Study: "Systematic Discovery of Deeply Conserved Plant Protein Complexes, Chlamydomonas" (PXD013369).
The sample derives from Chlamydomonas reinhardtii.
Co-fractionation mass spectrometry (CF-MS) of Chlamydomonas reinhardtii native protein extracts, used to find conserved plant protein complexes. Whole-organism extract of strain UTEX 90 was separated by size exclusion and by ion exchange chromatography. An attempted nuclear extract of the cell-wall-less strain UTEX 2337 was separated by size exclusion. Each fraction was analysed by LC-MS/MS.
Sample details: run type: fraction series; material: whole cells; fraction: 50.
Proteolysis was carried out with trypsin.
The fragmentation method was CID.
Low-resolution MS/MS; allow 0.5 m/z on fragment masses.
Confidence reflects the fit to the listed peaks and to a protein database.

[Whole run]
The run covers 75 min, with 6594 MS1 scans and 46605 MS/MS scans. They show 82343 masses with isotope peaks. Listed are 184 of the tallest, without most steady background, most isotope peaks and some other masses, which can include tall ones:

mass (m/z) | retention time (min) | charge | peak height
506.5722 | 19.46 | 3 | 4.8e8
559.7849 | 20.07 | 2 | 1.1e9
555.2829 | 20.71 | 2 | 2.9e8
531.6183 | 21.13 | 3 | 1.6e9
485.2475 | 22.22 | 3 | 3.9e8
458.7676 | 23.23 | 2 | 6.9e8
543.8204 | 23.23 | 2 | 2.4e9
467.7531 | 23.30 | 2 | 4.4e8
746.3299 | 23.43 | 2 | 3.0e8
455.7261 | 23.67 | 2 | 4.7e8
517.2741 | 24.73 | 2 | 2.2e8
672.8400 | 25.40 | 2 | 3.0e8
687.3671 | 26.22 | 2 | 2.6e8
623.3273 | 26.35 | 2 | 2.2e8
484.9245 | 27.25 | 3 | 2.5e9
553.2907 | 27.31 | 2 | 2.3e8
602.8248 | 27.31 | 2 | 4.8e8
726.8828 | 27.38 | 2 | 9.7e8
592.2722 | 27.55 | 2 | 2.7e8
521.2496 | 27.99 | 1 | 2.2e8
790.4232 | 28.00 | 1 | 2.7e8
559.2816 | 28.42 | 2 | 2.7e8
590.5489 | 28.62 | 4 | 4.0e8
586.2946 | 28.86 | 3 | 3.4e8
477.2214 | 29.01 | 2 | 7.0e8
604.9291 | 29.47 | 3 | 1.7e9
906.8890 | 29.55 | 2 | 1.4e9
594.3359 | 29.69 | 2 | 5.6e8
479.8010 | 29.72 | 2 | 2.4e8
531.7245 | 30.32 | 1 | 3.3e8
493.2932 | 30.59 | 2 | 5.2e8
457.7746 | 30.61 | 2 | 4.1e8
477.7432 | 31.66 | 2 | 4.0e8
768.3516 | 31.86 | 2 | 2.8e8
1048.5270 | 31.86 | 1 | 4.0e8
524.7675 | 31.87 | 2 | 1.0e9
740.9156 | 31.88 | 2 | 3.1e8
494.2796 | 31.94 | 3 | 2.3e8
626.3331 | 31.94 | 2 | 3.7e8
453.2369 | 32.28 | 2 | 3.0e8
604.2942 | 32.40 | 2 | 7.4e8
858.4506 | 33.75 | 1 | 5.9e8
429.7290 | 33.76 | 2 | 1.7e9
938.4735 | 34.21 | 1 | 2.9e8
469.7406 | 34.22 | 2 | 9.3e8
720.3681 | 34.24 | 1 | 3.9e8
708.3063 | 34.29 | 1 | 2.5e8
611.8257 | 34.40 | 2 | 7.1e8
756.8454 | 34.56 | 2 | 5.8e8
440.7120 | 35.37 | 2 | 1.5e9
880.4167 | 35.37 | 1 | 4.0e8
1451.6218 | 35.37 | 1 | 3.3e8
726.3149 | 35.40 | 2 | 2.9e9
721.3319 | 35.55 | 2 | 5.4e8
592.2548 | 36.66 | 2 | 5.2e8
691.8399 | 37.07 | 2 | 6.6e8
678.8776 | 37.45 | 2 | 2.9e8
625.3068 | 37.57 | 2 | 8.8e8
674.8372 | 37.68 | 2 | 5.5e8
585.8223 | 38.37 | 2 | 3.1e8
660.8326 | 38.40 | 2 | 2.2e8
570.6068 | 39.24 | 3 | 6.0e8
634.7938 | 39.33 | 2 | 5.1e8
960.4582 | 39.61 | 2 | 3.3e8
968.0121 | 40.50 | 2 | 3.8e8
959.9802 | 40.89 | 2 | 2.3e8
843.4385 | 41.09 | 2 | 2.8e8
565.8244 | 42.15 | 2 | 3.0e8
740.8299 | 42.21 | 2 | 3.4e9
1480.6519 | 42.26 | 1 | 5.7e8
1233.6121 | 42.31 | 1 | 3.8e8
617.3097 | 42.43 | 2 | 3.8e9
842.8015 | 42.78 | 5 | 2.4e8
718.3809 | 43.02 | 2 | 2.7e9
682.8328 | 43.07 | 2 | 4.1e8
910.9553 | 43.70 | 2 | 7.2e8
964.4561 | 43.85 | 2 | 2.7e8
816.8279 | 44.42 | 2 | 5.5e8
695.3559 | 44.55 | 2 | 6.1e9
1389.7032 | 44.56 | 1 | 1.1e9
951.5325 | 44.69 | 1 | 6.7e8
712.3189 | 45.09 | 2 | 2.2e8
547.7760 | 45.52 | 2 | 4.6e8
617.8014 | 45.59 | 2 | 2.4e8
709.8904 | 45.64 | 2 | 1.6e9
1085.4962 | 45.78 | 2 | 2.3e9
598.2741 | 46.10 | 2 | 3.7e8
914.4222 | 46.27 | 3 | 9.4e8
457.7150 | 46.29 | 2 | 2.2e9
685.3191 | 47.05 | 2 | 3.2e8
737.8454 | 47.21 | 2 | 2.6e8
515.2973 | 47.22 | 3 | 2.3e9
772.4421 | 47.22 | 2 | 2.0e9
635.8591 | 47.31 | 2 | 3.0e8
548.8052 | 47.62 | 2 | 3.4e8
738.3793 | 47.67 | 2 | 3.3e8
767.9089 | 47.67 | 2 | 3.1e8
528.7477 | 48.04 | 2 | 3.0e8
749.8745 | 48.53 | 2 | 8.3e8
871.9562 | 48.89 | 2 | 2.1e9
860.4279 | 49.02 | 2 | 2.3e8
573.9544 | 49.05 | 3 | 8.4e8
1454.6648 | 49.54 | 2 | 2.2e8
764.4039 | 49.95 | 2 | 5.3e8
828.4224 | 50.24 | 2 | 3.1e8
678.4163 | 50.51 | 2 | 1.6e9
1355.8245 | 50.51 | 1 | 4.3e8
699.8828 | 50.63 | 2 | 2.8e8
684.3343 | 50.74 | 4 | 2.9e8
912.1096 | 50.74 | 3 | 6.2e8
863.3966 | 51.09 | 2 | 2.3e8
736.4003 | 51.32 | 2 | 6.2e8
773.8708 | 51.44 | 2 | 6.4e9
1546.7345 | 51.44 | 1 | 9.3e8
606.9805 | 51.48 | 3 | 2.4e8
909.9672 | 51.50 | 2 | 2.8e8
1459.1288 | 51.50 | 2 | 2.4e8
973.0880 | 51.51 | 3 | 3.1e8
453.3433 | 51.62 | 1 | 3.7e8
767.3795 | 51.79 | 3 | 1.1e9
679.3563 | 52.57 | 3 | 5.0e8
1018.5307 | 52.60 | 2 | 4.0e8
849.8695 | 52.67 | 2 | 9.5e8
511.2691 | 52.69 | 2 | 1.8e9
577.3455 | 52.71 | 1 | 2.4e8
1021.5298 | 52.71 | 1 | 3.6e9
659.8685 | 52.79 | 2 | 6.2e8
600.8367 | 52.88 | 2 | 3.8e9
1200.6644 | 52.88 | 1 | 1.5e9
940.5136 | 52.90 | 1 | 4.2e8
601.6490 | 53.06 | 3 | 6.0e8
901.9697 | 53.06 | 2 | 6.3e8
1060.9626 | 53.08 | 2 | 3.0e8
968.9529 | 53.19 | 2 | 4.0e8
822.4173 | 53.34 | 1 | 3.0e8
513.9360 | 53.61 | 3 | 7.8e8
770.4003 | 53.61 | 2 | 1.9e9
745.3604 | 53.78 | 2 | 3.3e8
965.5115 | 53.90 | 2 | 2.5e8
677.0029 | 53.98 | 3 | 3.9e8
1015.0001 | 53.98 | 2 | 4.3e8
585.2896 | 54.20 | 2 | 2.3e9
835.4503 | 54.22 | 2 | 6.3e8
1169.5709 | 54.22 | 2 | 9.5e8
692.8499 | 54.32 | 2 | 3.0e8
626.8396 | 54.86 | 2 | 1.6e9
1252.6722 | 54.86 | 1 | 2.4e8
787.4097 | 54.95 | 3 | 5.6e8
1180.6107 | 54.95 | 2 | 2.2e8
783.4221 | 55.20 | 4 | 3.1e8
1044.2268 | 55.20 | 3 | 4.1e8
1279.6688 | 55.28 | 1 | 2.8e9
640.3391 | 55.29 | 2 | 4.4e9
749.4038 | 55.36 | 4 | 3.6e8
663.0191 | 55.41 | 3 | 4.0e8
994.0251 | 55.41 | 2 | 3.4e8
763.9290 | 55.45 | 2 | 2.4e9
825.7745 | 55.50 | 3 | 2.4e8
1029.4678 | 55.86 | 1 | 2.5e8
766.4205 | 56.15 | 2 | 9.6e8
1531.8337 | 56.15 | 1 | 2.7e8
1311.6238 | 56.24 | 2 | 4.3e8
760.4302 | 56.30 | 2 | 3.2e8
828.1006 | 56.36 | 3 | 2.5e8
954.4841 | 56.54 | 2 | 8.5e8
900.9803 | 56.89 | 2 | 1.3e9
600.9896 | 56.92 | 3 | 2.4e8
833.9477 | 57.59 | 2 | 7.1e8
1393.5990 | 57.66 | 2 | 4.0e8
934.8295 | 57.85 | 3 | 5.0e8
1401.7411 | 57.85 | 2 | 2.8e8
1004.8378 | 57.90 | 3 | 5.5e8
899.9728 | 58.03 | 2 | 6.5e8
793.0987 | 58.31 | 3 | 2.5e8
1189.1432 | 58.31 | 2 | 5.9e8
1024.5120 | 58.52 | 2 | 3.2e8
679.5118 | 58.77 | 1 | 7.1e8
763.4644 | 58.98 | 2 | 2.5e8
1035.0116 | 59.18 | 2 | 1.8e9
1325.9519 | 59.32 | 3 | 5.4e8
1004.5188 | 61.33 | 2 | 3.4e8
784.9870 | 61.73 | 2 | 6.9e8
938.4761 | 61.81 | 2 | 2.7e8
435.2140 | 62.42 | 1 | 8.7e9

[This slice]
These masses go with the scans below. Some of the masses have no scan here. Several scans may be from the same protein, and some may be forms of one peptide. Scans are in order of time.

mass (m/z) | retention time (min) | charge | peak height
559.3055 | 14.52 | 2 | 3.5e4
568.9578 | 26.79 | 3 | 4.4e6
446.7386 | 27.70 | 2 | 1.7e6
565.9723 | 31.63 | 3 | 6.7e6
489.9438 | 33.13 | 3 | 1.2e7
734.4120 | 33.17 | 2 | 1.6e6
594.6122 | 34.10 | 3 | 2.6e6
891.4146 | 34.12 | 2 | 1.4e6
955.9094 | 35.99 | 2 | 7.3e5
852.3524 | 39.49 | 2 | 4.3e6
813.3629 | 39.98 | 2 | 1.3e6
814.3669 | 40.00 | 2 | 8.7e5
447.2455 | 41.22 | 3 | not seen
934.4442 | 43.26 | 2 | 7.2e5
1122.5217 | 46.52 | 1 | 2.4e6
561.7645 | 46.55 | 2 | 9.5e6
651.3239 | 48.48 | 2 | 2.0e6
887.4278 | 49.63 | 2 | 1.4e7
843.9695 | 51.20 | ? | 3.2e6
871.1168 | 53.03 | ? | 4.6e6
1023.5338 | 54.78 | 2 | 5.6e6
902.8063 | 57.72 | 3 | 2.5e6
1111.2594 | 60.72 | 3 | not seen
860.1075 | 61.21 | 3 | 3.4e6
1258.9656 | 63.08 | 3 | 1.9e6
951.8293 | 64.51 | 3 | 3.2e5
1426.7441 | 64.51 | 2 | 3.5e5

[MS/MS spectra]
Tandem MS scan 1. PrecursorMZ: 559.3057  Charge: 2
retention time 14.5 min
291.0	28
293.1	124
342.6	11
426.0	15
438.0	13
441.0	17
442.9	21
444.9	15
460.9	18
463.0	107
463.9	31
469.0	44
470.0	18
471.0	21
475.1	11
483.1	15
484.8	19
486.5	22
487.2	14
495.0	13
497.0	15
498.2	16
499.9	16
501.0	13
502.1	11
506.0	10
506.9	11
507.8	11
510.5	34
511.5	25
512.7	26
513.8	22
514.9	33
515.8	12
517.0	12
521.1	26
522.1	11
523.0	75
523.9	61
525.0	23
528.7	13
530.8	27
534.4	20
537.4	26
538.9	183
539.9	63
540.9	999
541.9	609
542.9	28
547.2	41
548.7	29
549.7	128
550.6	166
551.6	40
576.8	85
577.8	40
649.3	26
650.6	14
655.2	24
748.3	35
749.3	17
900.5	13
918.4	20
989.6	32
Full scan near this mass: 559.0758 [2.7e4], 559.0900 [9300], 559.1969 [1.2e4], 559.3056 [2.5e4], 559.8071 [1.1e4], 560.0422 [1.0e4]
Candidate: KAAVVADNMAK
Probability: 0.90
Protein: Elongation factor 3 (CHLRE_04g222700v5, A8ISZ1)
What each peak is:
* 463.0 = y4
* 649.3 = y6
* 748.3 = y7
* 918.4 = y9
* 469.0 = b5
* 655.2 = b7
* 463.9 = y4 isotope
* 470.0 = b5 isotope
* 749.3 = y7 isotope

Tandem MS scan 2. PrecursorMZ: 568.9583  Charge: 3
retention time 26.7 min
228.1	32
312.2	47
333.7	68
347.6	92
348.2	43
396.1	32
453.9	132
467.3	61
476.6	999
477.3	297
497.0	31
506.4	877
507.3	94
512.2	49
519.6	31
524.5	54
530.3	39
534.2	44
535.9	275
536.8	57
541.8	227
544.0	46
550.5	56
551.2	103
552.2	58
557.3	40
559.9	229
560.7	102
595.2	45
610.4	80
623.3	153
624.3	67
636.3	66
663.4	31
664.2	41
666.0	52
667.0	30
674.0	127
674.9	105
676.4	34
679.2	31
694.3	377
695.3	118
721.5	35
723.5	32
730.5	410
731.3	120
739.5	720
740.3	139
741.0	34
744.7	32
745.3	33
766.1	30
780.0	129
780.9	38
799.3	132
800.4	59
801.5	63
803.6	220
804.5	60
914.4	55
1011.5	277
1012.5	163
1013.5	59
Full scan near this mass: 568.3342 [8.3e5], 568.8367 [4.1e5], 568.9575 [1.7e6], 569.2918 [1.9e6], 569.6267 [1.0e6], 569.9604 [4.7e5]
Candidate: VKEEHAPDYYNIVK
Probability: 0.99
Protein: Uncharacterized protein (CHLRE_10g455500v5, A8I0F0)
What each peak is:
* 636.3 = y5
* 799.3 = y6
* 914.4 = y7
* 1011.5 = y8
* 506.4 = y8++
* 541.8 = y9++
* 610.4 = y10++
* 739.5 = y12++
* 803.6 = y13++
* 623.3 = b5
* 694.3 = b6
* 347.6 = b6++
* 396.1 = b7++
* 453.9 = b8++
* 674.0 = b11++
* 730.5 = b12++
* 780.0 = b13++
* 676.4 = b6-H2O
* 624.3 = b5 isotope
* 695.3 = b6 isotope
* 800.4 = y6 isotope
* 1012.5 = y8 isotope

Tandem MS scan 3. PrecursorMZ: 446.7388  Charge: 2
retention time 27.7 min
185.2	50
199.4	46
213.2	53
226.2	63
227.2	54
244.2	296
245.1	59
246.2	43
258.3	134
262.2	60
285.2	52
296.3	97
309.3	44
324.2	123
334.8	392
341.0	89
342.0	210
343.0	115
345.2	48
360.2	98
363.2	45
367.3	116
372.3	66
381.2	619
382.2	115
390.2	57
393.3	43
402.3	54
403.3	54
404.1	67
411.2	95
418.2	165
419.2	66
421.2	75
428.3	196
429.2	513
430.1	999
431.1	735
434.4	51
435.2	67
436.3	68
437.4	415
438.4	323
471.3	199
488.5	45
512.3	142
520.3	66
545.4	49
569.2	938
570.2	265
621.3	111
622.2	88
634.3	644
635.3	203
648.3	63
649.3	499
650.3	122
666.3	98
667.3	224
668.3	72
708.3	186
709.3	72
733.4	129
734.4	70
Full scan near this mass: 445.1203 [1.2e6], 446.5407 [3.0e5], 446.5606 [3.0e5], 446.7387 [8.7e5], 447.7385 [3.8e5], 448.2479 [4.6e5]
Candidate: (-17.03)-QLVGMHPK
Probability: 0.99
Protein: Elongation factor 3 (CHLRE_04g222700v5, A8ISZ1)
What each peak is:
* 244.2 = y2
* 569.2 = y5
* 285.2 = y5++
* 334.8 = y6++
* 324.2 = b3
* 649.3 = b6
* 226.2 = y2-H2O
* 296.3 = a3
* 381.2 = y3 or b4
* 512.3 = y4 or b5
* 437.4 = p-H2O++
* 570.2 = y5 isotope
* 650.3 = b6 isotope

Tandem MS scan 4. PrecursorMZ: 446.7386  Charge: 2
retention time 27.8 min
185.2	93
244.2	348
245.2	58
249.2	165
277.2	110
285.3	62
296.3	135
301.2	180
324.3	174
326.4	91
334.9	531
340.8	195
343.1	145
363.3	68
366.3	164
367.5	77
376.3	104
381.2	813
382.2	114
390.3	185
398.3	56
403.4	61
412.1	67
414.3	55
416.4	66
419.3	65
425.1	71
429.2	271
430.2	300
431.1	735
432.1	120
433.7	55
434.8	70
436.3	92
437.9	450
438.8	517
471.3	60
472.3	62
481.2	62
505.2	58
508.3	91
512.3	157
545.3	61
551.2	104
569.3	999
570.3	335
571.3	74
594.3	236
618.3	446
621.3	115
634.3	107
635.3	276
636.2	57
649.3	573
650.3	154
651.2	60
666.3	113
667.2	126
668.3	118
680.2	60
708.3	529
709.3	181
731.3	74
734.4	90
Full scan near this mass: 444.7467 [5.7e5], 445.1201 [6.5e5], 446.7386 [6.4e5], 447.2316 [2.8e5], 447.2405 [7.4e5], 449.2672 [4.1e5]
The same precursor as scan 3 and at about the same time. Shared peaks include that scan's b3, b6, y2, y5, y5++ and y6++.
Candidate: (-17.03)-QLVGMHPK
Probability: 0.99
Protein: Elongation factor 3 (CHLRE_04g222700v5, A8ISZ1)
What each peak is:
* 244.2 = y2
* 569.3 = y5
* 285.3 = y5++
* 334.9 = y6++
* 324.3 = b3
* 649.3 = b6
* 296.3 = a3
* 621.3 = a6
* 381.2 = y3 or b4
* 512.3 = y4 or b5
* 437.9 = p-H2O++
* 570.3 = y5 isotope
* 650.3 = b6 isotope

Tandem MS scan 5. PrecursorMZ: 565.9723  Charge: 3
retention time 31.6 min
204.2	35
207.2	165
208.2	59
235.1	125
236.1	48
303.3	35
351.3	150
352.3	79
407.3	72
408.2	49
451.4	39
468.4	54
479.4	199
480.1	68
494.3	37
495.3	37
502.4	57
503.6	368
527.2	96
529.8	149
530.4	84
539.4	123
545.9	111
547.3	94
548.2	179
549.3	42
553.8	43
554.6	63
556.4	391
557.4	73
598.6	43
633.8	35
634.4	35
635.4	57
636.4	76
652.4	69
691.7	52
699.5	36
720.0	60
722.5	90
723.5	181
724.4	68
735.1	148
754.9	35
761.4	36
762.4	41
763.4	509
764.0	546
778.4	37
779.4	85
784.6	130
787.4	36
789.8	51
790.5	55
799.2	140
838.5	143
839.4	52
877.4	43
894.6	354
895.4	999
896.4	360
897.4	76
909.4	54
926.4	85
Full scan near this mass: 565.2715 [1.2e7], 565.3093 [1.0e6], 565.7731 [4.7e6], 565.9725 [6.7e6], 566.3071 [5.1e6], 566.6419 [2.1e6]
Candidate: KVASGDASAADALAAHLK
Probability: 0.90
Protein: Elongation factor 3 (CHLRE_04g222700v5, A8ISZ1)
What each peak is:
* 468.4 = y4
* 539.4 = y5
* 652.4 = y6
* 723.5 = y7
* 838.5 = y8
* 909.4 = y9
* 735.1 = y16++
* 784.6 = y17++
* 787.4 = b9
* 634.4 = y6-H2O
* 635.4 = y6-NH3
* 724.4 = y7 isotope
* 839.4 = y8 isotope

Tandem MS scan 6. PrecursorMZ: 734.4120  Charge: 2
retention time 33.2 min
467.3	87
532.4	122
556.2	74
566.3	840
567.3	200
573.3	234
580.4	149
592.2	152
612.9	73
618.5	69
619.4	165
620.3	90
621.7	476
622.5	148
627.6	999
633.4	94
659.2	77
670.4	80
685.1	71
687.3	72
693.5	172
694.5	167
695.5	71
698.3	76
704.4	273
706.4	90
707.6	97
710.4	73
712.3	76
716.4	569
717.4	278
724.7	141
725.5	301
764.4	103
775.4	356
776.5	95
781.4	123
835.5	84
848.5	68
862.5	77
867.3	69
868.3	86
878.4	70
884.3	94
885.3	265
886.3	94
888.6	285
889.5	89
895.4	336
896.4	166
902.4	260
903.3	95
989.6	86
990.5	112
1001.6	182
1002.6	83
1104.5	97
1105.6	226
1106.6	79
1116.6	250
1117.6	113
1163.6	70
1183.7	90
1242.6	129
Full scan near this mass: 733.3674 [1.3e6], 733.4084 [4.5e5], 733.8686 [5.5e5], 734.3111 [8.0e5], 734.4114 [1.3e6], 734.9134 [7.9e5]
Candidate: TLHDLLAATAEGKK
Probability: 0.99
Protein: Elongation factor 3 (CHLRE_04g222700v5, A8ISZ1)
What each peak is:
* 532.4 = y5
* 633.4 = y6
* 704.4 = y7
* 775.4 = y8
* 888.6 = y9
* 1001.6 = y10
* 1116.6 = y11
* 627.6 = y12++
* 467.3 = b4
* 580.4 = b5
* 693.5 = b6
* 764.4 = b7
* 835.5 = b8
* 687.3 = y7-NH3
* 618.5 = y12-H2O++
* 989.6 = b10-H2O
* 725.5 = p-H2O++
* 776.5 = y8 isotope
* 889.5 = y9 isotope
* 1002.6 = y10 isotope
* 1117.6 = y11 isotope

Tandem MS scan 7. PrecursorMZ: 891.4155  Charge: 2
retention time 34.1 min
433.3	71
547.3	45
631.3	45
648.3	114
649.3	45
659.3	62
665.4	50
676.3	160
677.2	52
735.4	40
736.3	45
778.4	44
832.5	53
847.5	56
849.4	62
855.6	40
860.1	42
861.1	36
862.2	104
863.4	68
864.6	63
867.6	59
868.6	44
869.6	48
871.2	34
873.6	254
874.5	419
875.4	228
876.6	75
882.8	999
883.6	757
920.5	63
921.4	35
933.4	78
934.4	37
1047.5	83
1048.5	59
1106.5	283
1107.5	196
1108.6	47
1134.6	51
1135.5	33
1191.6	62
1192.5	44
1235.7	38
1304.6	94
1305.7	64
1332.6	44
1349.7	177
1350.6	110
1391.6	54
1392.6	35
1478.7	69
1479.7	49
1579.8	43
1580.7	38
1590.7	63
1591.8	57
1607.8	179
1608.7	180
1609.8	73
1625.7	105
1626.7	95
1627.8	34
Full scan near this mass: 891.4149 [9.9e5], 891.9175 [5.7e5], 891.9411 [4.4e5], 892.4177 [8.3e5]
Candidate: RFENEWANSGLSSER
Probability: 0.99
Protein: Uncharacterized protein (CHLRE_10g455500v5, A8I0F0)
What each peak is:
* 735.4 = y7
* 849.4 = y8
* 920.5 = y9
* 1106.5 = y10
* 1235.7 = y11
* 1349.7 = y12
* 1625.7 = y14
* 433.3 = b3
* 547.3 = b4
* 676.3 = b5
* 862.2 = b6
* 933.4 = b7
* 1047.5 = b8
* 1134.6 = b9
* 1191.6 = b10
* 1304.6 = b11
* 1391.6 = b12
* 1607.8 = b14
* 631.3 = y6-NH3
* 1332.6 = y12-NH3
* 659.3 = b5-NH3
* 1590.7 = b14-NH3
* 1579.8 = a14
* 648.3 = y6 or a5
* 882.8 = p-H2O++
* 677.2 = b5 isotope
* 863.4 = b6 isotope
* 921.4 = y9 isotope
* 934.4 = b7 isotope
* 1048.5 = b8 isotope
* 1107.5 = y10 isotope
* 1135.5 = b9 isotope
* 1192.5 = b10 isotope
* 1305.7 = b11 isotope
* 1350.6 = y12 isotope
* 1392.6 = b12 isotope
* 1591.8 = b14-NH3 isotope
* 1626.7 = y14 isotope

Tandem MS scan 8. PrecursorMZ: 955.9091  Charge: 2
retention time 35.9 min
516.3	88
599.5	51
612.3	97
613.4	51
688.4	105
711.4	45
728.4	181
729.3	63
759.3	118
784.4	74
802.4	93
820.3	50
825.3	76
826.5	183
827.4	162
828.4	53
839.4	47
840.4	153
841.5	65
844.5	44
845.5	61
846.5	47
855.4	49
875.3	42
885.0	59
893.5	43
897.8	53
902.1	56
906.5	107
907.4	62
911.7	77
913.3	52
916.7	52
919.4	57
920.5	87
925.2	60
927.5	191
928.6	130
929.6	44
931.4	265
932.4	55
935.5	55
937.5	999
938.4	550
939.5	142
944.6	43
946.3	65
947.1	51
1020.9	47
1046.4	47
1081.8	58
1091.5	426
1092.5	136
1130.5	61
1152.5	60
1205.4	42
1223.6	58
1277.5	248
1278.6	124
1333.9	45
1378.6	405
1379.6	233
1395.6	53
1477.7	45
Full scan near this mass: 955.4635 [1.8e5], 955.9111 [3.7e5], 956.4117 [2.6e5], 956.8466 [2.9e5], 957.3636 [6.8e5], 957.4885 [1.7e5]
Candidate: AMGSSVTWC(+57.02)GDAGDAQAAR
Probability: 0.99
Protein: 3-hydroxyisobutyrate dehydrogenase (CHLRE_14g630859v5, A0A2K3CYQ5)
What each peak is:
* 516.3 = y5
* 688.4 = y7
* 759.3 = y8
* 931.4 = y10
* 1091.5 = y11
* 1277.5 = y12
* 1378.6 = y13
* 1477.7 = y14
* 826.5 = y16++
* 920.5 = y18++
* 820.3 = b8
* 1152.5 = b11
* 1395.6 = b14
* 913.3 = y10-H2O
* 802.4 = b8-H2O
* 1205.4 = b12-H2O
* 932.4 = y10 isotope
* 1092.5 = y11 isotope
* 1278.6 = y12 isotope
* 1379.6 = y13 isotope

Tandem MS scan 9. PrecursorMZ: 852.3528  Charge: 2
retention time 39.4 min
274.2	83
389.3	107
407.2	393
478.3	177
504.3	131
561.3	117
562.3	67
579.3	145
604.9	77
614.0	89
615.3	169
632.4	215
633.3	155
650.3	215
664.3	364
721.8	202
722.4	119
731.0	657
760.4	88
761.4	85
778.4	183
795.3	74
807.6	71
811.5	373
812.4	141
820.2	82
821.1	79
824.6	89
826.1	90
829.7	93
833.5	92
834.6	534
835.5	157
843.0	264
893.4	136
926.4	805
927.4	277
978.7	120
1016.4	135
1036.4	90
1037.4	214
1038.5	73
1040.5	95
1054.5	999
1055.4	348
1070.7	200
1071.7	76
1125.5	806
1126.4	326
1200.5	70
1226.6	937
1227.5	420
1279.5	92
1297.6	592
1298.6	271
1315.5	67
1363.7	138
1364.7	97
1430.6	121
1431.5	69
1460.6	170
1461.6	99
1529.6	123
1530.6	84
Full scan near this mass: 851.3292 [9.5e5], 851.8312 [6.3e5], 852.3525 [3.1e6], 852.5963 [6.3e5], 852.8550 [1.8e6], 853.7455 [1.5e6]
Candidate: NEYATAQDFC(+57.02)DDVR
Probability: 0.99
Protein: Uncharacterized protein (CHLRE_10g455500v5, A8I0F0)
What each peak is:
* 274.2 = y2
* 389.3 = y3
* 504.3 = y4
* 664.3 = y5
* 811.5 = y6
* 926.4 = y7
* 1054.5 = y8
* 1125.5 = y9
* 1226.6 = y10
* 614.0 = y10++
* 1297.6 = y11
* 1460.6 = y12
* 731.0 = y12++
* 795.3 = y13++
* 407.2 = b3
* 478.3 = b4
* 579.3 = b5
* 650.3 = b6
* 778.4 = b7
* 893.4 = b8
* 1040.5 = b9
* 1200.5 = b10
* 1315.5 = b11
* 1430.6 = b12
* 1529.6 = b13
* 1036.4 = y8-H2O
* 1037.4 = y8-NH3
* 604.9 = y10-H2O++
* 1279.5 = y11-H2O
* 721.8 = y12-H2O++
* 561.3 = b5-H2O
* 632.4 = b6-H2O
* 760.4 = b7-H2O
* 812.4 = y6 isotope
* 927.4 = y7 isotope
* 1038.5 = y8-NH3 isotope
* 1055.4 = y8 isotope
* 1126.4 = y9 isotope
* 1227.5 = y10 isotope
* 1431.5 = b12 isotope
* 1461.6 = y12 isotope
* 1530.6 = b13 isotope

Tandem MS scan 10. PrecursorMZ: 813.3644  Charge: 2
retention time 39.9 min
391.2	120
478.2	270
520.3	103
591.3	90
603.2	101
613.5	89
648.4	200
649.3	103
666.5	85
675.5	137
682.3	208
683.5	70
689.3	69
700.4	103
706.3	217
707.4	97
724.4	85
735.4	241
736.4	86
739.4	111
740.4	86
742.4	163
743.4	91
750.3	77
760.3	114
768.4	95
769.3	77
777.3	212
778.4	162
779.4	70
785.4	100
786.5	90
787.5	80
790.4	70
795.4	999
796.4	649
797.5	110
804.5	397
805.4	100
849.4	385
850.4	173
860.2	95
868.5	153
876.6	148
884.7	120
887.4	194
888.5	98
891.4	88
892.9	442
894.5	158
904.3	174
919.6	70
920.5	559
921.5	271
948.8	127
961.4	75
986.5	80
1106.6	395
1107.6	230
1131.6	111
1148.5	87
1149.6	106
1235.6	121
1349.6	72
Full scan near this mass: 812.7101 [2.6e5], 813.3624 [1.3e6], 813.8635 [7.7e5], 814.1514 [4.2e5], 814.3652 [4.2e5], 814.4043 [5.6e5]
Compared with scan 7, the neutral mass is about 156.10 Da lighter. The peaks in common include scan 7's y7, y8, y9, y10 and y12. Moved by the same mass: scan 7's b5 to 520.3 (b4 here), b6 to 706.3 (b5 here), b7 to 777.3 (b6 here), b8 to 891.4 (b7 here), b11 to 1148.5 (b10 here).
Candidate: FENEWANSGLSSER
Probability: 0.99
Protein: Uncharacterized protein (CHLRE_10g455500v5, A8I0F0)
What each peak is:
* 478.2 = y4
* 591.3 = y5
* 648.4 = y6
* 735.4 = y7
* 849.4 = y8
* 920.5 = y9
* 1106.6 = y10
* 1349.6 = y12
* 675.5 = y12++
* 520.3 = b4
* 706.3 = b5
* 777.3 = b6
* 891.4 = b7
* 1148.5 = b10
* 689.3 = b5-NH3
* 760.3 = b6-NH3
* 961.4 = b8-NH3
* 1131.6 = b10-NH3
* 391.2 = y3 or b3
* 1235.6 = y11 or b11
* 804.5 = p-H2O++
* 649.3 = y6 isotope
* 707.4 = b5 isotope
* 736.4 = y7 isotope
* 850.4 = y8 isotope
* 921.5 = y9 isotope
* 1107.6 = y10 isotope

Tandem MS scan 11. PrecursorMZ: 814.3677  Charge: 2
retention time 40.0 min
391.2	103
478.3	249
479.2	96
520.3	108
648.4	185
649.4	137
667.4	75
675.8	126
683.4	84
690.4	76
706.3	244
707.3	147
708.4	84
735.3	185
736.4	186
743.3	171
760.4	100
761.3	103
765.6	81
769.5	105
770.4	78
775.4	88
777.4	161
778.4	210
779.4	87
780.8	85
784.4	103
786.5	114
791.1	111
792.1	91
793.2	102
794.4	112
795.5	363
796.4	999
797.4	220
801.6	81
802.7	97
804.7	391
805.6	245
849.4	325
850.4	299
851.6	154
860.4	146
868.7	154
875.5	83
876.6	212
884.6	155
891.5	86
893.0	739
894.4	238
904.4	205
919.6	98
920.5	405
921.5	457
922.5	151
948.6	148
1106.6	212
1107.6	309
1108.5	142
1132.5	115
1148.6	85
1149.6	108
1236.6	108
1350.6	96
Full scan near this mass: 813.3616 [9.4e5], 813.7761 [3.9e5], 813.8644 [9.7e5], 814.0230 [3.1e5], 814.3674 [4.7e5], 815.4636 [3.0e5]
Candidate: FENEWANSGLSSER as its M+2 isotope
Probability: 0.40
Other possibilities: FEN(+0.98)EWANSGLSSER as its M+1 isotope [0.35]; FENEWAN(+0.98)SGLSSER as its M+1 isotope [0.20]
Either deamidation, or the instrument picked a heavier isotope.
Protein: Uncharacterized protein (CHLRE_10g455500v5, A8I0F0)
What each peak is for the leading candidate:
* 478.3 = y4
* 648.4 = y6
* 735.3 = y7
* 849.4 = y8
* 920.5 = y9
* 1106.6 = y10
* 520.3 = b4
* 706.3 = b5
* 777.4 = b6
* 891.5 = b7
* 1148.6 = b10
* 760.4 = b6-NH3
* 391.2 = y3 or b3
* 804.7 = p-H2O++
* 479.2 = y4 isotope
* 707.3 = b5 isotope

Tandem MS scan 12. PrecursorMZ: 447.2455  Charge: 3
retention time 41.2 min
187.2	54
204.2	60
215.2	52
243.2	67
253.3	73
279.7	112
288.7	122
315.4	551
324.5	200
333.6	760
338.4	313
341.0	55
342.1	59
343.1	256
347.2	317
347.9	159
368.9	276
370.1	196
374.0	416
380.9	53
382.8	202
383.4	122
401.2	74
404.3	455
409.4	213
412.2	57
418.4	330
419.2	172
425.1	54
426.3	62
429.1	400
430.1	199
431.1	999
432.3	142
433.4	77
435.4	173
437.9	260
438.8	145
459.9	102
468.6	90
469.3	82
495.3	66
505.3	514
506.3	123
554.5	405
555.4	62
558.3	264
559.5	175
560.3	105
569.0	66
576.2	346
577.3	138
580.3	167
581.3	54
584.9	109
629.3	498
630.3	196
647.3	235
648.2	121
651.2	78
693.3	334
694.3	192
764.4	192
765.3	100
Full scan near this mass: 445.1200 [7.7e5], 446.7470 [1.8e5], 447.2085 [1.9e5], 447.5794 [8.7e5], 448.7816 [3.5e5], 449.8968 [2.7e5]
Relative to scan 6, the neutral mass is about 128.09 Da lighter. The peaks in common include scan 6's b5, b6 and b7. Moved by the same mass: that scan's y5 to 404.3 (y4 here), y6 to 505.3 (y5 here), y7 to 576.2 (y6 here), y8 to 647.3 (y7 here).
Candidate: TLHDLLAATAEGK
Probability: 0.99
Protein: Elongation factor 3 (CHLRE_04g222700v5, A8ISZ1)
What each peak is:
* 204.2 = y2
* 404.3 = y4
* 505.3 = y5
* 253.3 = y5++
* 576.2 = y6
* 288.7 = y6++
* 647.3 = y7
* 324.5 = y7++
* 380.9 = y8++
* 215.2 = b2
* 580.3 = b5
* 693.3 = b6
* 347.2 = b6++
* 764.4 = b7
* 382.8 = b7++
* 418.4 = b8++
* 468.6 = b9++
* 569.0 = b11++
* 338.4 = b6-H2O++
* 409.4 = b8-H2O++
* 459.9 = b9-H2O++
* 506.3 = y5 isotope
* 577.3 = y6 isotope
* 581.3 = b5 isotope
* 648.2 = y7 isotope
* 694.3 = b6 isotope
* 765.3 = b7 isotope

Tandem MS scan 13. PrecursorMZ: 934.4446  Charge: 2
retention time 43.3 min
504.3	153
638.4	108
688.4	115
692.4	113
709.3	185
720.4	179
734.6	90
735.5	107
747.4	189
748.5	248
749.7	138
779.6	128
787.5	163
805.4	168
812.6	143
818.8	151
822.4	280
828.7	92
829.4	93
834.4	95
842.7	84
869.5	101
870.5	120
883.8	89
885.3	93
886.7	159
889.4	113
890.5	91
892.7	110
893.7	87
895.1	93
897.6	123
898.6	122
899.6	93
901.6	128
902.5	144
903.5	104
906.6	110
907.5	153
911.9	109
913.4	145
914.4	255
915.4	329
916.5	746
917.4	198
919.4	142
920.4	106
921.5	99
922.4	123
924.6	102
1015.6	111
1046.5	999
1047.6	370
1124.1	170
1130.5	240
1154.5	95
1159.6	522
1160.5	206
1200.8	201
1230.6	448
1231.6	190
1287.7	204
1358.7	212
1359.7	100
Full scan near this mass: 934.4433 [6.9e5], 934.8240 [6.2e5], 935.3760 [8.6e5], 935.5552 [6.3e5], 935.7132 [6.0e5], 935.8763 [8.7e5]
Candidate: YFAQQALDPNSESIER
Probability: 0.99
Protein: Ferredoxin (FDX6, Q2HZ21)
What each peak is:
* 504.3 = y4
* 720.4 = y6
* 834.4 = y7
* 1046.5 = y9
* 1159.6 = y10
* 1230.6 = y11
* 1358.7 = y12
* 779.6 = y14++
* 638.4 = b5
* 709.3 = b6
* 822.4 = b7
* 692.4 = b6-NH3
* 805.4 = b7-NH3
* 919.4 = b8-H2O
* 1130.5 = b10-H2O
* 1047.6 = y9 isotope
* 1160.5 = y10 isotope
* 1231.6 = y11 isotope
* 1359.7 = y12 isotope

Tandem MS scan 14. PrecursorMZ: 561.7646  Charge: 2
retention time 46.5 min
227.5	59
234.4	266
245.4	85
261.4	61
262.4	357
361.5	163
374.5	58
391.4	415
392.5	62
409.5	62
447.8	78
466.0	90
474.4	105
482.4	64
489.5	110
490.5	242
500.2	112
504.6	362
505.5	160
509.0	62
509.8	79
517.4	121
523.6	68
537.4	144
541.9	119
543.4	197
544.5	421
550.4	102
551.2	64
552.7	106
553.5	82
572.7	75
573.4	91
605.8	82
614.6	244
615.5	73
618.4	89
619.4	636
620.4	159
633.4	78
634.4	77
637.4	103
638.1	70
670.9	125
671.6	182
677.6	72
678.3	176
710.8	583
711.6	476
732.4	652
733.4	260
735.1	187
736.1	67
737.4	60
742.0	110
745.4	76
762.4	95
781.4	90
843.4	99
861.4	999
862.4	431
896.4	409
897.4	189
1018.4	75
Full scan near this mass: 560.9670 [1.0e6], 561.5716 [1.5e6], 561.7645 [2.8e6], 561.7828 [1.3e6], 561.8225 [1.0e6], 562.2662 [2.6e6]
Candidate: NFEIEEWR
Probability: 0.99
Protein: Elongation factor 3 (CHLRE_04g222700v5, A8ISZ1)
What each peak is:
* 361.5 = y2
* 490.5 = y3
* 619.4 = y4
* 732.4 = y5
* 861.4 = y6
* 262.4 = b2
* 391.4 = b3
* 504.6 = b4
* 633.4 = b5
* 762.4 = b6
* 245.4 = b2-NH3
* 374.5 = b3-NH3
* 745.4 = b6-NH3
* 234.4 = a2
* 392.5 = b3 isotope
* 505.5 = b4 isotope
* 620.4 = y4 isotope
* 733.4 = y5 isotope
* 862.4 = y6 isotope

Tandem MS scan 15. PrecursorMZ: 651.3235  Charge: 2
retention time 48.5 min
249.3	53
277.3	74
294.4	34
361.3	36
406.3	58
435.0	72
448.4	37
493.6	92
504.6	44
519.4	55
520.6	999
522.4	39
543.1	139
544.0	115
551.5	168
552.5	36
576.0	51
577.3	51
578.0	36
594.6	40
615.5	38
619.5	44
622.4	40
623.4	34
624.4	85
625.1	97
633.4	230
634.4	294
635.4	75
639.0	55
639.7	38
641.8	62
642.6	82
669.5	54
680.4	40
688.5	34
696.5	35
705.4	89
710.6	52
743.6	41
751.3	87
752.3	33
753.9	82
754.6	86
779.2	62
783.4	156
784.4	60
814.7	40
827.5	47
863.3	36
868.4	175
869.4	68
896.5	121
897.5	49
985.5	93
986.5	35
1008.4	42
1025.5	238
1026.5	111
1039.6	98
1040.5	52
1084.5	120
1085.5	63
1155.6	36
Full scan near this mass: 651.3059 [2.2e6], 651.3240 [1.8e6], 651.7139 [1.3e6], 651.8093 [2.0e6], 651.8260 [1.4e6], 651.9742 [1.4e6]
Candidate: FDPDFEPPPLK
Probability: 0.80
Protein: Uncharacterized protein (CHLRE_10g455500v5, A8I0F0), if the peptide is right
What each peak is:
* 551.5 = y5
* 680.4 = y6
* 827.5 = y7
* 1039.6 = y9
* 520.6 = y9++
* 578.0 = y10++
* 622.4 = b5
* 751.3 = b6
* 1155.6 = b10
* 642.6 = p-H2O++
* 552.5 = y5 isotope
* 752.3 = b6 isotope
* 1040.5 = y9 isotope

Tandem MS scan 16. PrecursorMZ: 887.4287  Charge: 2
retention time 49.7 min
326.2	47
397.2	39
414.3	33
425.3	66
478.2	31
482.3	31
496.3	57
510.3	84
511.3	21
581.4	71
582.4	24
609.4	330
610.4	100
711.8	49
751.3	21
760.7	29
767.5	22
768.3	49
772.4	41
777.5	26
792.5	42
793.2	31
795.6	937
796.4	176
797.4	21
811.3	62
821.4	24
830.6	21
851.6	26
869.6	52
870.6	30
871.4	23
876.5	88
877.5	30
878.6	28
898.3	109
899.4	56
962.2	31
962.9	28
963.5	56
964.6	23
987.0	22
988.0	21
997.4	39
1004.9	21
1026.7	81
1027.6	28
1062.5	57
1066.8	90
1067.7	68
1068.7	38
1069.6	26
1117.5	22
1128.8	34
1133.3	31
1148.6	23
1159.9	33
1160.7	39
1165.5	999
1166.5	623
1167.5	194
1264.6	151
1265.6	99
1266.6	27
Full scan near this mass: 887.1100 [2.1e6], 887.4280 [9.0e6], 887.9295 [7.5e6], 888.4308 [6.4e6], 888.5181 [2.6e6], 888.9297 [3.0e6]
Candidate: ALPDIVPAVSGC(+57.02)MNDSK
Probability: 0.99
Protein: Elongation factor 3 (CHLRE_04g222700v5, A8ISZ1)
What each peak is:
* 811.3 = y7
* 898.3 = y8
* 997.4 = y9
* 1165.5 = y11
* 1264.6 = y12
* 795.6 = y15++
* 397.2 = b4
* 510.3 = b5
* 609.4 = b6
* 777.5 = b8
* 876.5 = b9
* 963.5 = b10
* 793.2 = y7-H2O
* 482.3 = a5
* 581.4 = a6
* 511.3 = b5 isotope
* 610.4 = b6 isotope
* 877.5 = b9 isotope
* 899.4 = y8 isotope
* 964.6 = b10 isotope
* 1166.5 = y11 isotope
* 1265.6 = y12 isotope

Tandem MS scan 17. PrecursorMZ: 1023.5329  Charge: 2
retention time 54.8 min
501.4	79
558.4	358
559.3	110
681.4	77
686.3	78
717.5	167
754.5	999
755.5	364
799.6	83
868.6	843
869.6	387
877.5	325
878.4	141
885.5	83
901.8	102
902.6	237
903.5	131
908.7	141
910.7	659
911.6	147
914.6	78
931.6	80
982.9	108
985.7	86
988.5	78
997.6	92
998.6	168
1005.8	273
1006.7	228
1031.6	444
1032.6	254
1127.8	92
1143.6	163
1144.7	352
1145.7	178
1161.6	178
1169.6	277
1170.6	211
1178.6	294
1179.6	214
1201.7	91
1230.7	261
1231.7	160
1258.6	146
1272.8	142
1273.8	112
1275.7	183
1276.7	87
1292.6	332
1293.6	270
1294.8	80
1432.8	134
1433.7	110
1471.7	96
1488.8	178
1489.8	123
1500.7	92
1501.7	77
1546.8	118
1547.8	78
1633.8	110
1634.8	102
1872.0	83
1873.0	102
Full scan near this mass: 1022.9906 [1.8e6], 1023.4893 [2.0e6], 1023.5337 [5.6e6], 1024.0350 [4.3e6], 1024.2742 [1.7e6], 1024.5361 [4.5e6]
Candidate: LIWSNC(+57.02)QLYNPVGNLVR
Probability: 0.99
Protein: Uncharacterized protein (CHLRE_10g455500v5, A8I0F0)
What each peak is:
* 501.4 = y4
* 558.4 = y5
* 754.5 = y7
* 868.6 = y8
* 1031.6 = y9
* 1144.7 = y10
* 1272.8 = y11
* 1432.8 = y12
* 1546.8 = y13
* 1633.8 = y14
* 910.7 = y15++
* 902.6 = b7
* 1178.6 = b9
* 1292.6 = b10
* 1488.8 = b12
* 1872.0 = b16
* 885.5 = b7-NH3
* 997.6 = b8-H2O
* 998.6 = b8-NH3
* 1161.6 = b9-NH3
* 1275.7 = b10-NH3
* 1471.7 = b12-NH3
* 559.3 = y5 isotope
* 755.5 = y7 isotope
* 869.6 = y8 isotope
* 903.5 = b7 isotope
* 1032.6 = y9 isotope
* 1145.7 = y10 isotope
* 1179.6 = b9 isotope
* 1273.8 = y11 isotope
* 1276.7 = b10-NH3 isotope
* 1293.6 = b10 isotope
* 1433.7 = y12 isotope
* 1489.8 = b12 isotope
* 1547.8 = y13 isotope
* 1634.8 = y14 isotope
* 1873.0 = b16 isotope

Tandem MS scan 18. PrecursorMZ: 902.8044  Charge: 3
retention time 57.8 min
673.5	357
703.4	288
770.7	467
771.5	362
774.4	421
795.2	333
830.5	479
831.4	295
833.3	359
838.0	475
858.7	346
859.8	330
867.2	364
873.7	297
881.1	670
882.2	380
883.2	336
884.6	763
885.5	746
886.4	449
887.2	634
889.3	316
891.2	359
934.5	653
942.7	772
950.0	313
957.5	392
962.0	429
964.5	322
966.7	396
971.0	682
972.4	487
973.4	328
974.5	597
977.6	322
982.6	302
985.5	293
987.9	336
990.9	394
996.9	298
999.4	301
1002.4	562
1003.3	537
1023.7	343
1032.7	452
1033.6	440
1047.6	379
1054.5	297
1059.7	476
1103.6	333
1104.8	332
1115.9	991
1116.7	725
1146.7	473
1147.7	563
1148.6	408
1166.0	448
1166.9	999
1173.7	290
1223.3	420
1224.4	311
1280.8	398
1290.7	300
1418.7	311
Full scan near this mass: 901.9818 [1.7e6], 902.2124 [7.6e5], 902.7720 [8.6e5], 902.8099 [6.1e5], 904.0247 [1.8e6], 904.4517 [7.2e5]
Candidate: KGLVPEAYPVLDYAAALC(+57.02)ANLTNNK as its M+1 isotope
Probability: 0.90
Protein: Elongation factor 3 (CHLRE_04g222700v5, A8ISZ1)
What each peak is:
* 703.4 = y6
* 774.4 = y7
* 934.5 = y8
* 1047.6 = y9
* 1054.5 = b10
* 966.7 = b18++
* 1115.9 = b21++
* 1166.0 = b22++
* 1223.3 = b23++
* 996.9 = y18-H2O++

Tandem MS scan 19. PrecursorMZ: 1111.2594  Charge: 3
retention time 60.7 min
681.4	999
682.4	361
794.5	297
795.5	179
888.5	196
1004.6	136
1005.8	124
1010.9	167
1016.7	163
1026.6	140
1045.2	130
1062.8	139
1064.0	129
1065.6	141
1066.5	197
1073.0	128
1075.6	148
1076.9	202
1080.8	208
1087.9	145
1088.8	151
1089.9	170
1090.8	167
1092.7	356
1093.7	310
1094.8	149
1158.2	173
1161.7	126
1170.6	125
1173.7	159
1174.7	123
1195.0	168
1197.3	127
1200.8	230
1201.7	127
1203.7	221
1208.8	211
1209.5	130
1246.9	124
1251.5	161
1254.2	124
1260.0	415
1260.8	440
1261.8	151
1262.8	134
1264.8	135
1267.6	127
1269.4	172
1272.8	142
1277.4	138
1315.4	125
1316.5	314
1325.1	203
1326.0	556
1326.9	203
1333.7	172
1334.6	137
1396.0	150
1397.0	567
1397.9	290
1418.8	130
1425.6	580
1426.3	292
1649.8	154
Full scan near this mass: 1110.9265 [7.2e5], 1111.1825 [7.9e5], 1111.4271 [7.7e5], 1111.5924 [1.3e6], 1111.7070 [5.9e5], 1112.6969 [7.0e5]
Candidate: VYGSATAVTSPAELAETPGVGVVFTMLPGPAIAR as its M+2 isotope
Probability: 0.60
Protein: 3-hydroxyisobutyrate dehydrogenase (CHLRE_14g630859v5, A0A2K3CYQ5), if the peptide is right
What each peak is:
* 681.4 = y7
* 794.5 = y8
* 1026.6 = y10
* 1173.7 = y11
* 1272.8 = y12
* 1197.3 = y24++
* 1418.8 = b15
* 1325.1 = b27++
* 1316.5 = b27-H2O++
* 682.4 = y7 isotope
* 795.5 = y8 isotope
* 1174.7 = y11 isotope

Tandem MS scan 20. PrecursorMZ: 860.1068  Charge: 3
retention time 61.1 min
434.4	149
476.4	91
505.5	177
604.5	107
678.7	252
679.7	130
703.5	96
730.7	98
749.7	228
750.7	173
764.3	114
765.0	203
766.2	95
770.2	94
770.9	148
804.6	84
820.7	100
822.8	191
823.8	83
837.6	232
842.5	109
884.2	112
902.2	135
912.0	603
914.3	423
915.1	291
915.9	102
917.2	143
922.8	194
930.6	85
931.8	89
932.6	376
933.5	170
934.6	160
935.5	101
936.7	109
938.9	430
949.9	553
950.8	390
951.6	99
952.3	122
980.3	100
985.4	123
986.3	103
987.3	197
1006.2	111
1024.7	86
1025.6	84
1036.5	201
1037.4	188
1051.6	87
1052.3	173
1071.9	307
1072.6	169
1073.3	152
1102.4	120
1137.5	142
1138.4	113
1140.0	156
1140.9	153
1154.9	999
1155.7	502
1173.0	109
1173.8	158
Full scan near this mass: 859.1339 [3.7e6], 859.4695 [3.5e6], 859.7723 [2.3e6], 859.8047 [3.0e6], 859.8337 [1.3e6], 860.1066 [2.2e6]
Candidate: GLVPEAYPVLDYAAALC(+57.02)ANLTNNK as its M+1 isotope
Probability: 0.30
Protein: Elongation factor 3 (CHLRE_04g222700v5, A8ISZ1), if the peptide is right
What each peak is:
* 476.4 = y4
* 770.2 = y14++
* 1006.2 = y18++
* 1154.9 = y21++
* 822.8 = b16++
* 1051.6 = b20++
* 1102.4 = b21++
* 703.5 = y6 or y13-H2O++

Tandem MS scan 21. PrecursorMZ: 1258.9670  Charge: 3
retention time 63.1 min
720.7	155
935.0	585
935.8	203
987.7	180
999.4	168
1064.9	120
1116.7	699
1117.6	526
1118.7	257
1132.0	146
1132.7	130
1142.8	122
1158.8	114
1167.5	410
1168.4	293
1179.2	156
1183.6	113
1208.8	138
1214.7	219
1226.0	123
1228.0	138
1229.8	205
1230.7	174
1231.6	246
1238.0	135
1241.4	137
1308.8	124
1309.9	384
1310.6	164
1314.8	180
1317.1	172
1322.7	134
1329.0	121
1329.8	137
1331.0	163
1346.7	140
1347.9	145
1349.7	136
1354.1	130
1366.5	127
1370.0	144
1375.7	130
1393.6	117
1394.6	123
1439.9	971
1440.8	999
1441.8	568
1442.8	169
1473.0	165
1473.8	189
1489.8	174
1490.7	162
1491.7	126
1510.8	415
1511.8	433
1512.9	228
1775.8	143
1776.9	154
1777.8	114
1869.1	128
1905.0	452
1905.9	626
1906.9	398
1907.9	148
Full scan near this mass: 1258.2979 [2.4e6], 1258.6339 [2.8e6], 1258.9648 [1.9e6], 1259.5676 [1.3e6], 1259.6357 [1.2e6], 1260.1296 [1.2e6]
Candidate: QAGLAAYQAIC(+57.02)DNIGSAAEPFLAPLLPAVLEQC(+57.02)GDK as its M+3 isotope
Probability: 0.25
Other possibilities: QAGLAAYQAIC(+57.02)DNIGSAAEPFLAPLLPAVLEQ(+0.98)C(+57.02)GDK as its M+2 isotope [0.15]; QAGLAAYQAIC(+57.02)DN(+0.98)IGSAAEPFLAPLLPAVLEQC(+57.02)GDK as its M+2 isotope [0.15]
Either deamidation, or the instrument picked a heavier isotope.
Protein: Elongation factor 3 (CHLRE_04g222700v5, A8ISZ1), if the peptide is right
What each peak is for the leading candidate:
* 1116.7 = y10
* 1229.8 = y11
* 1439.9 = y13
* 720.7 = y13++
* 1510.8 = y14
* 999.4 = y18++
* 1393.6 = y26++
* 987.7 = b10
* 1489.8 = b14
* 1775.8 = b18
* 1905.0 = b19
* 1132.0 = b22++
* 1167.5 = b23++
* 1329.0 = b26++
* 1440.8 = y27-H2O++
* 1117.6 = y10 isotope
* 1230.7 = y11 isotope
* 1490.7 = b14 isotope
* 1511.8 = y14 isotope
* 1776.9 = b18 isotope
* 1905.9 = b19 isotope

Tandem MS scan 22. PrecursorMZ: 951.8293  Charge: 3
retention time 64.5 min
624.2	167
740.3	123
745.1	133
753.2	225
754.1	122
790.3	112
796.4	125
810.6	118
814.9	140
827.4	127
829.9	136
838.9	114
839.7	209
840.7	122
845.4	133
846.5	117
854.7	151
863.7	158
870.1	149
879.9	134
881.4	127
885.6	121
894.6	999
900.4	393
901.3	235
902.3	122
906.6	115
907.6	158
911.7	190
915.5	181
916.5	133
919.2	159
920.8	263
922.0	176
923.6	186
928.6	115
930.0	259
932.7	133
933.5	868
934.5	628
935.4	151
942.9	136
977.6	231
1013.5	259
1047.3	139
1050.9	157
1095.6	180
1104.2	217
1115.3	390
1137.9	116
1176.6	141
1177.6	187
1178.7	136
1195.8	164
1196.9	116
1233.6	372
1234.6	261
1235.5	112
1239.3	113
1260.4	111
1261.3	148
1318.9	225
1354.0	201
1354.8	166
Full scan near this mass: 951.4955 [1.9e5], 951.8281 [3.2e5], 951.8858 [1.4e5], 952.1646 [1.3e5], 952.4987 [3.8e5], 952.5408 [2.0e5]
Candidate: ALISIINPHAVYTILGYLFEC(+57.02)MDAK as its M+1 isotope
Probability: 0.98
Protein: Elongation factor 3 (CHLRE_04g222700v5, A8ISZ1)
What each peak is:
* 624.2 = y5
* 753.2 = y6
* 900.4 = y7
* 1013.5 = y8
* 1176.6 = y9
* 1233.6 = y10
* 810.6 = b15++
* 920.8 = b17++
* 1050.9 = b19++
* 1115.3 = b20++
* 901.3 = y7 isotope

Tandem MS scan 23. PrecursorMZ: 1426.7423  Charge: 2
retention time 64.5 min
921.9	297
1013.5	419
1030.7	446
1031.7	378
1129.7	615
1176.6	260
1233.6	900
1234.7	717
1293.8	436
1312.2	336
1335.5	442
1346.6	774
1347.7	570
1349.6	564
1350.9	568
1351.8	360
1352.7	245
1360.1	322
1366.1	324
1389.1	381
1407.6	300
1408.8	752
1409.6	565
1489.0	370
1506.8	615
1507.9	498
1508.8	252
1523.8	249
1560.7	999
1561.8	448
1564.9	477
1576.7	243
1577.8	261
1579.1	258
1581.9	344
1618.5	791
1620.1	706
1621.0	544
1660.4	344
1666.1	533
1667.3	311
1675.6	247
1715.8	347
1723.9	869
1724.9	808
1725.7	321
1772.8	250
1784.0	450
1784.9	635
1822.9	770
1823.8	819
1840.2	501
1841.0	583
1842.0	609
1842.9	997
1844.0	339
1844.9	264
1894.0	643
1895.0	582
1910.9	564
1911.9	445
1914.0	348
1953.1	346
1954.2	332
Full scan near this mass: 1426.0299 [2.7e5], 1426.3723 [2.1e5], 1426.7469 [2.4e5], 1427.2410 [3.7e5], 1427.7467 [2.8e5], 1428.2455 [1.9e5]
Candidate: ALISIINPHAVYTILGYLFEC(+57.02)MDAK
Probability: 0.90
Protein: Elongation factor 3 (CHLRE_04g222700v5, A8ISZ1)
What each peak is:
* 1013.5 = y8
* 1176.6 = y9
* 1233.6 = y10
* 1346.6 = y11
* 1560.7 = y13
* 1723.9 = y14
* 1822.9 = y15
* 1894.0 = y16
* 1030.7 = b10
* 1129.7 = b11
* 1506.8 = b14
* 1840.2 = b17
* 1953.1 = b18
* 1234.7 = y10 isotope
* 1347.7 = y11 isotope
* 1507.9 = b14 isotope
* 1561.8 = y13 isotope
* 1724.9 = y14 isotope
* 1823.8 = y15 isotope
* 1841.0 = b17 isotope
* 1895.0 = y16 isotope
* 1954.2 = b18 isotope

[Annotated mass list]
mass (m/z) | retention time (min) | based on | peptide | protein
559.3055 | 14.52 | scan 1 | KAAVVADNMAK | Elongation factor 3 (A8ISZ1)
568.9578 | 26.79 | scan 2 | VKEEHAPDYYNIVK | Uncharacterized protein (A8I0F0)
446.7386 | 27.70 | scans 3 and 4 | (-17.03)-QLVGMHPK | Elongation factor 3 (A8ISZ1)
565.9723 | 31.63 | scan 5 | KVASGDASAADALAAHLK | Elongation factor 3 (A8ISZ1)
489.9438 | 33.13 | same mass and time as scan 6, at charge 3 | TLHDLLAATAEGKK | Elongation factor 3 (A8ISZ1)
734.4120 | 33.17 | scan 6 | TLHDLLAATAEGKK | Elongation factor 3 (A8ISZ1)
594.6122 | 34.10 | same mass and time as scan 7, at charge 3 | RFENEWANSGLSSER | Uncharacterized protein (A8I0F0)
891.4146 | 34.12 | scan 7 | RFENEWANSGLSSER | Uncharacterized protein (A8I0F0)
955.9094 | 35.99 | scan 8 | AMGSSVTWC(+57.02)GDAGDAQAAR | 3-hydroxyisobutyrate dehydrogenase (A0A2K3CYQ5)
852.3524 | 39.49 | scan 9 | NEYATAQDFC(+57.02)DDVR | Uncharacterized protein (A8I0F0)
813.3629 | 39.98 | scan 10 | FENEWANSGLSSER | Uncharacterized protein (A8I0F0)
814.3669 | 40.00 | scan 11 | FENEWANSGLSSER as its M+2 isotope (uncertain) | Uncharacterized protein (A8I0F0)
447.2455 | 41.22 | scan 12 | TLHDLLAATAEGK | Elongation factor 3 (A8ISZ1)
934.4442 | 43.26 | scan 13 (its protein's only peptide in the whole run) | YFAQQALDPNSESIER | FDX6 (rests on one peptide)
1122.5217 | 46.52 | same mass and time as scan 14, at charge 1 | NFEIEEWR | Elongation factor 3 (A8ISZ1)
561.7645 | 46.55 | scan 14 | NFEIEEWR | Elongation factor 3 (A8ISZ1)
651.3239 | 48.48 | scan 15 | FDPDFEPPPLK (uncertain) | Uncharacterized protein (A8I0F0), if the peptide is right
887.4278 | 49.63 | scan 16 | ALPDIVPAVSGC(+57.02)MNDSK | Elongation factor 3 (A8ISZ1)
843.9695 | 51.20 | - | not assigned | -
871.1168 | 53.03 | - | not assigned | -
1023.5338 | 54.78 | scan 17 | LIWSNC(+57.02)QLYNPVGNLVR | Uncharacterized protein (A8I0F0)
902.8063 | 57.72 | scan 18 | KGLVPEAYPVLDYAAALC(+57.02)ANLTNNK as its M+1 isotope | Elongation factor 3 (A8ISZ1)
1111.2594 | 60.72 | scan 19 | VYGSATAVTSPAELAETPGVGVVFTMLPGPAIAR as its M+2 isotope (uncertain) | 3-hydroxyisobutyrate dehydrogenase (A0A2K3CYQ5), if the peptide is right
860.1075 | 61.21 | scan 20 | GLVPEAYPVLDYAAALC(+57.02)ANLTNNK as its M+1 isotope (only a guess) | Elongation factor 3 (A8ISZ1), if the peptide is right
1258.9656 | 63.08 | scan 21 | QAGLAAYQAIC(+57.02)DNIGSAAEPFLAPLLPAVLEQC(+57.02)GDK as its M+3 isotope (only a guess) | Elongation factor 3 (A8ISZ1), if the peptide is right
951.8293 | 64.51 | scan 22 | ALISIINPHAVYTILGYLFEC(+57.02)MDAK as its M+1 isotope | Elongation factor 3 (A8ISZ1)
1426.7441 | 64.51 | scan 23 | ALISIINPHAVYTILGYLFEC(+57.02)MDAK | Elongation factor 3 (A8ISZ1)

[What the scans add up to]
- Scans 1, 3, 4, 5, 6, 12, 14, 16, 18, 22 and 23: 9 peptides of Elongation factor 3 (CHLRE_04g222700v5, A8ISZ1). These scans cover residues 35-52, 128-152, 167-174, 179-195, 277-287 and 352-397 of its 1053 residues. Scans 20 and 21 may belong here too.
- Scans 2, 7, 9, 10, 11 and 17: 5 peptides of Uncharacterized protein (CHLRE_10g455500v5, A8I0F0). These scans cover residues 126-139, 154-184 and 193-207 of its 384 residues. Scan 15 may belong here too.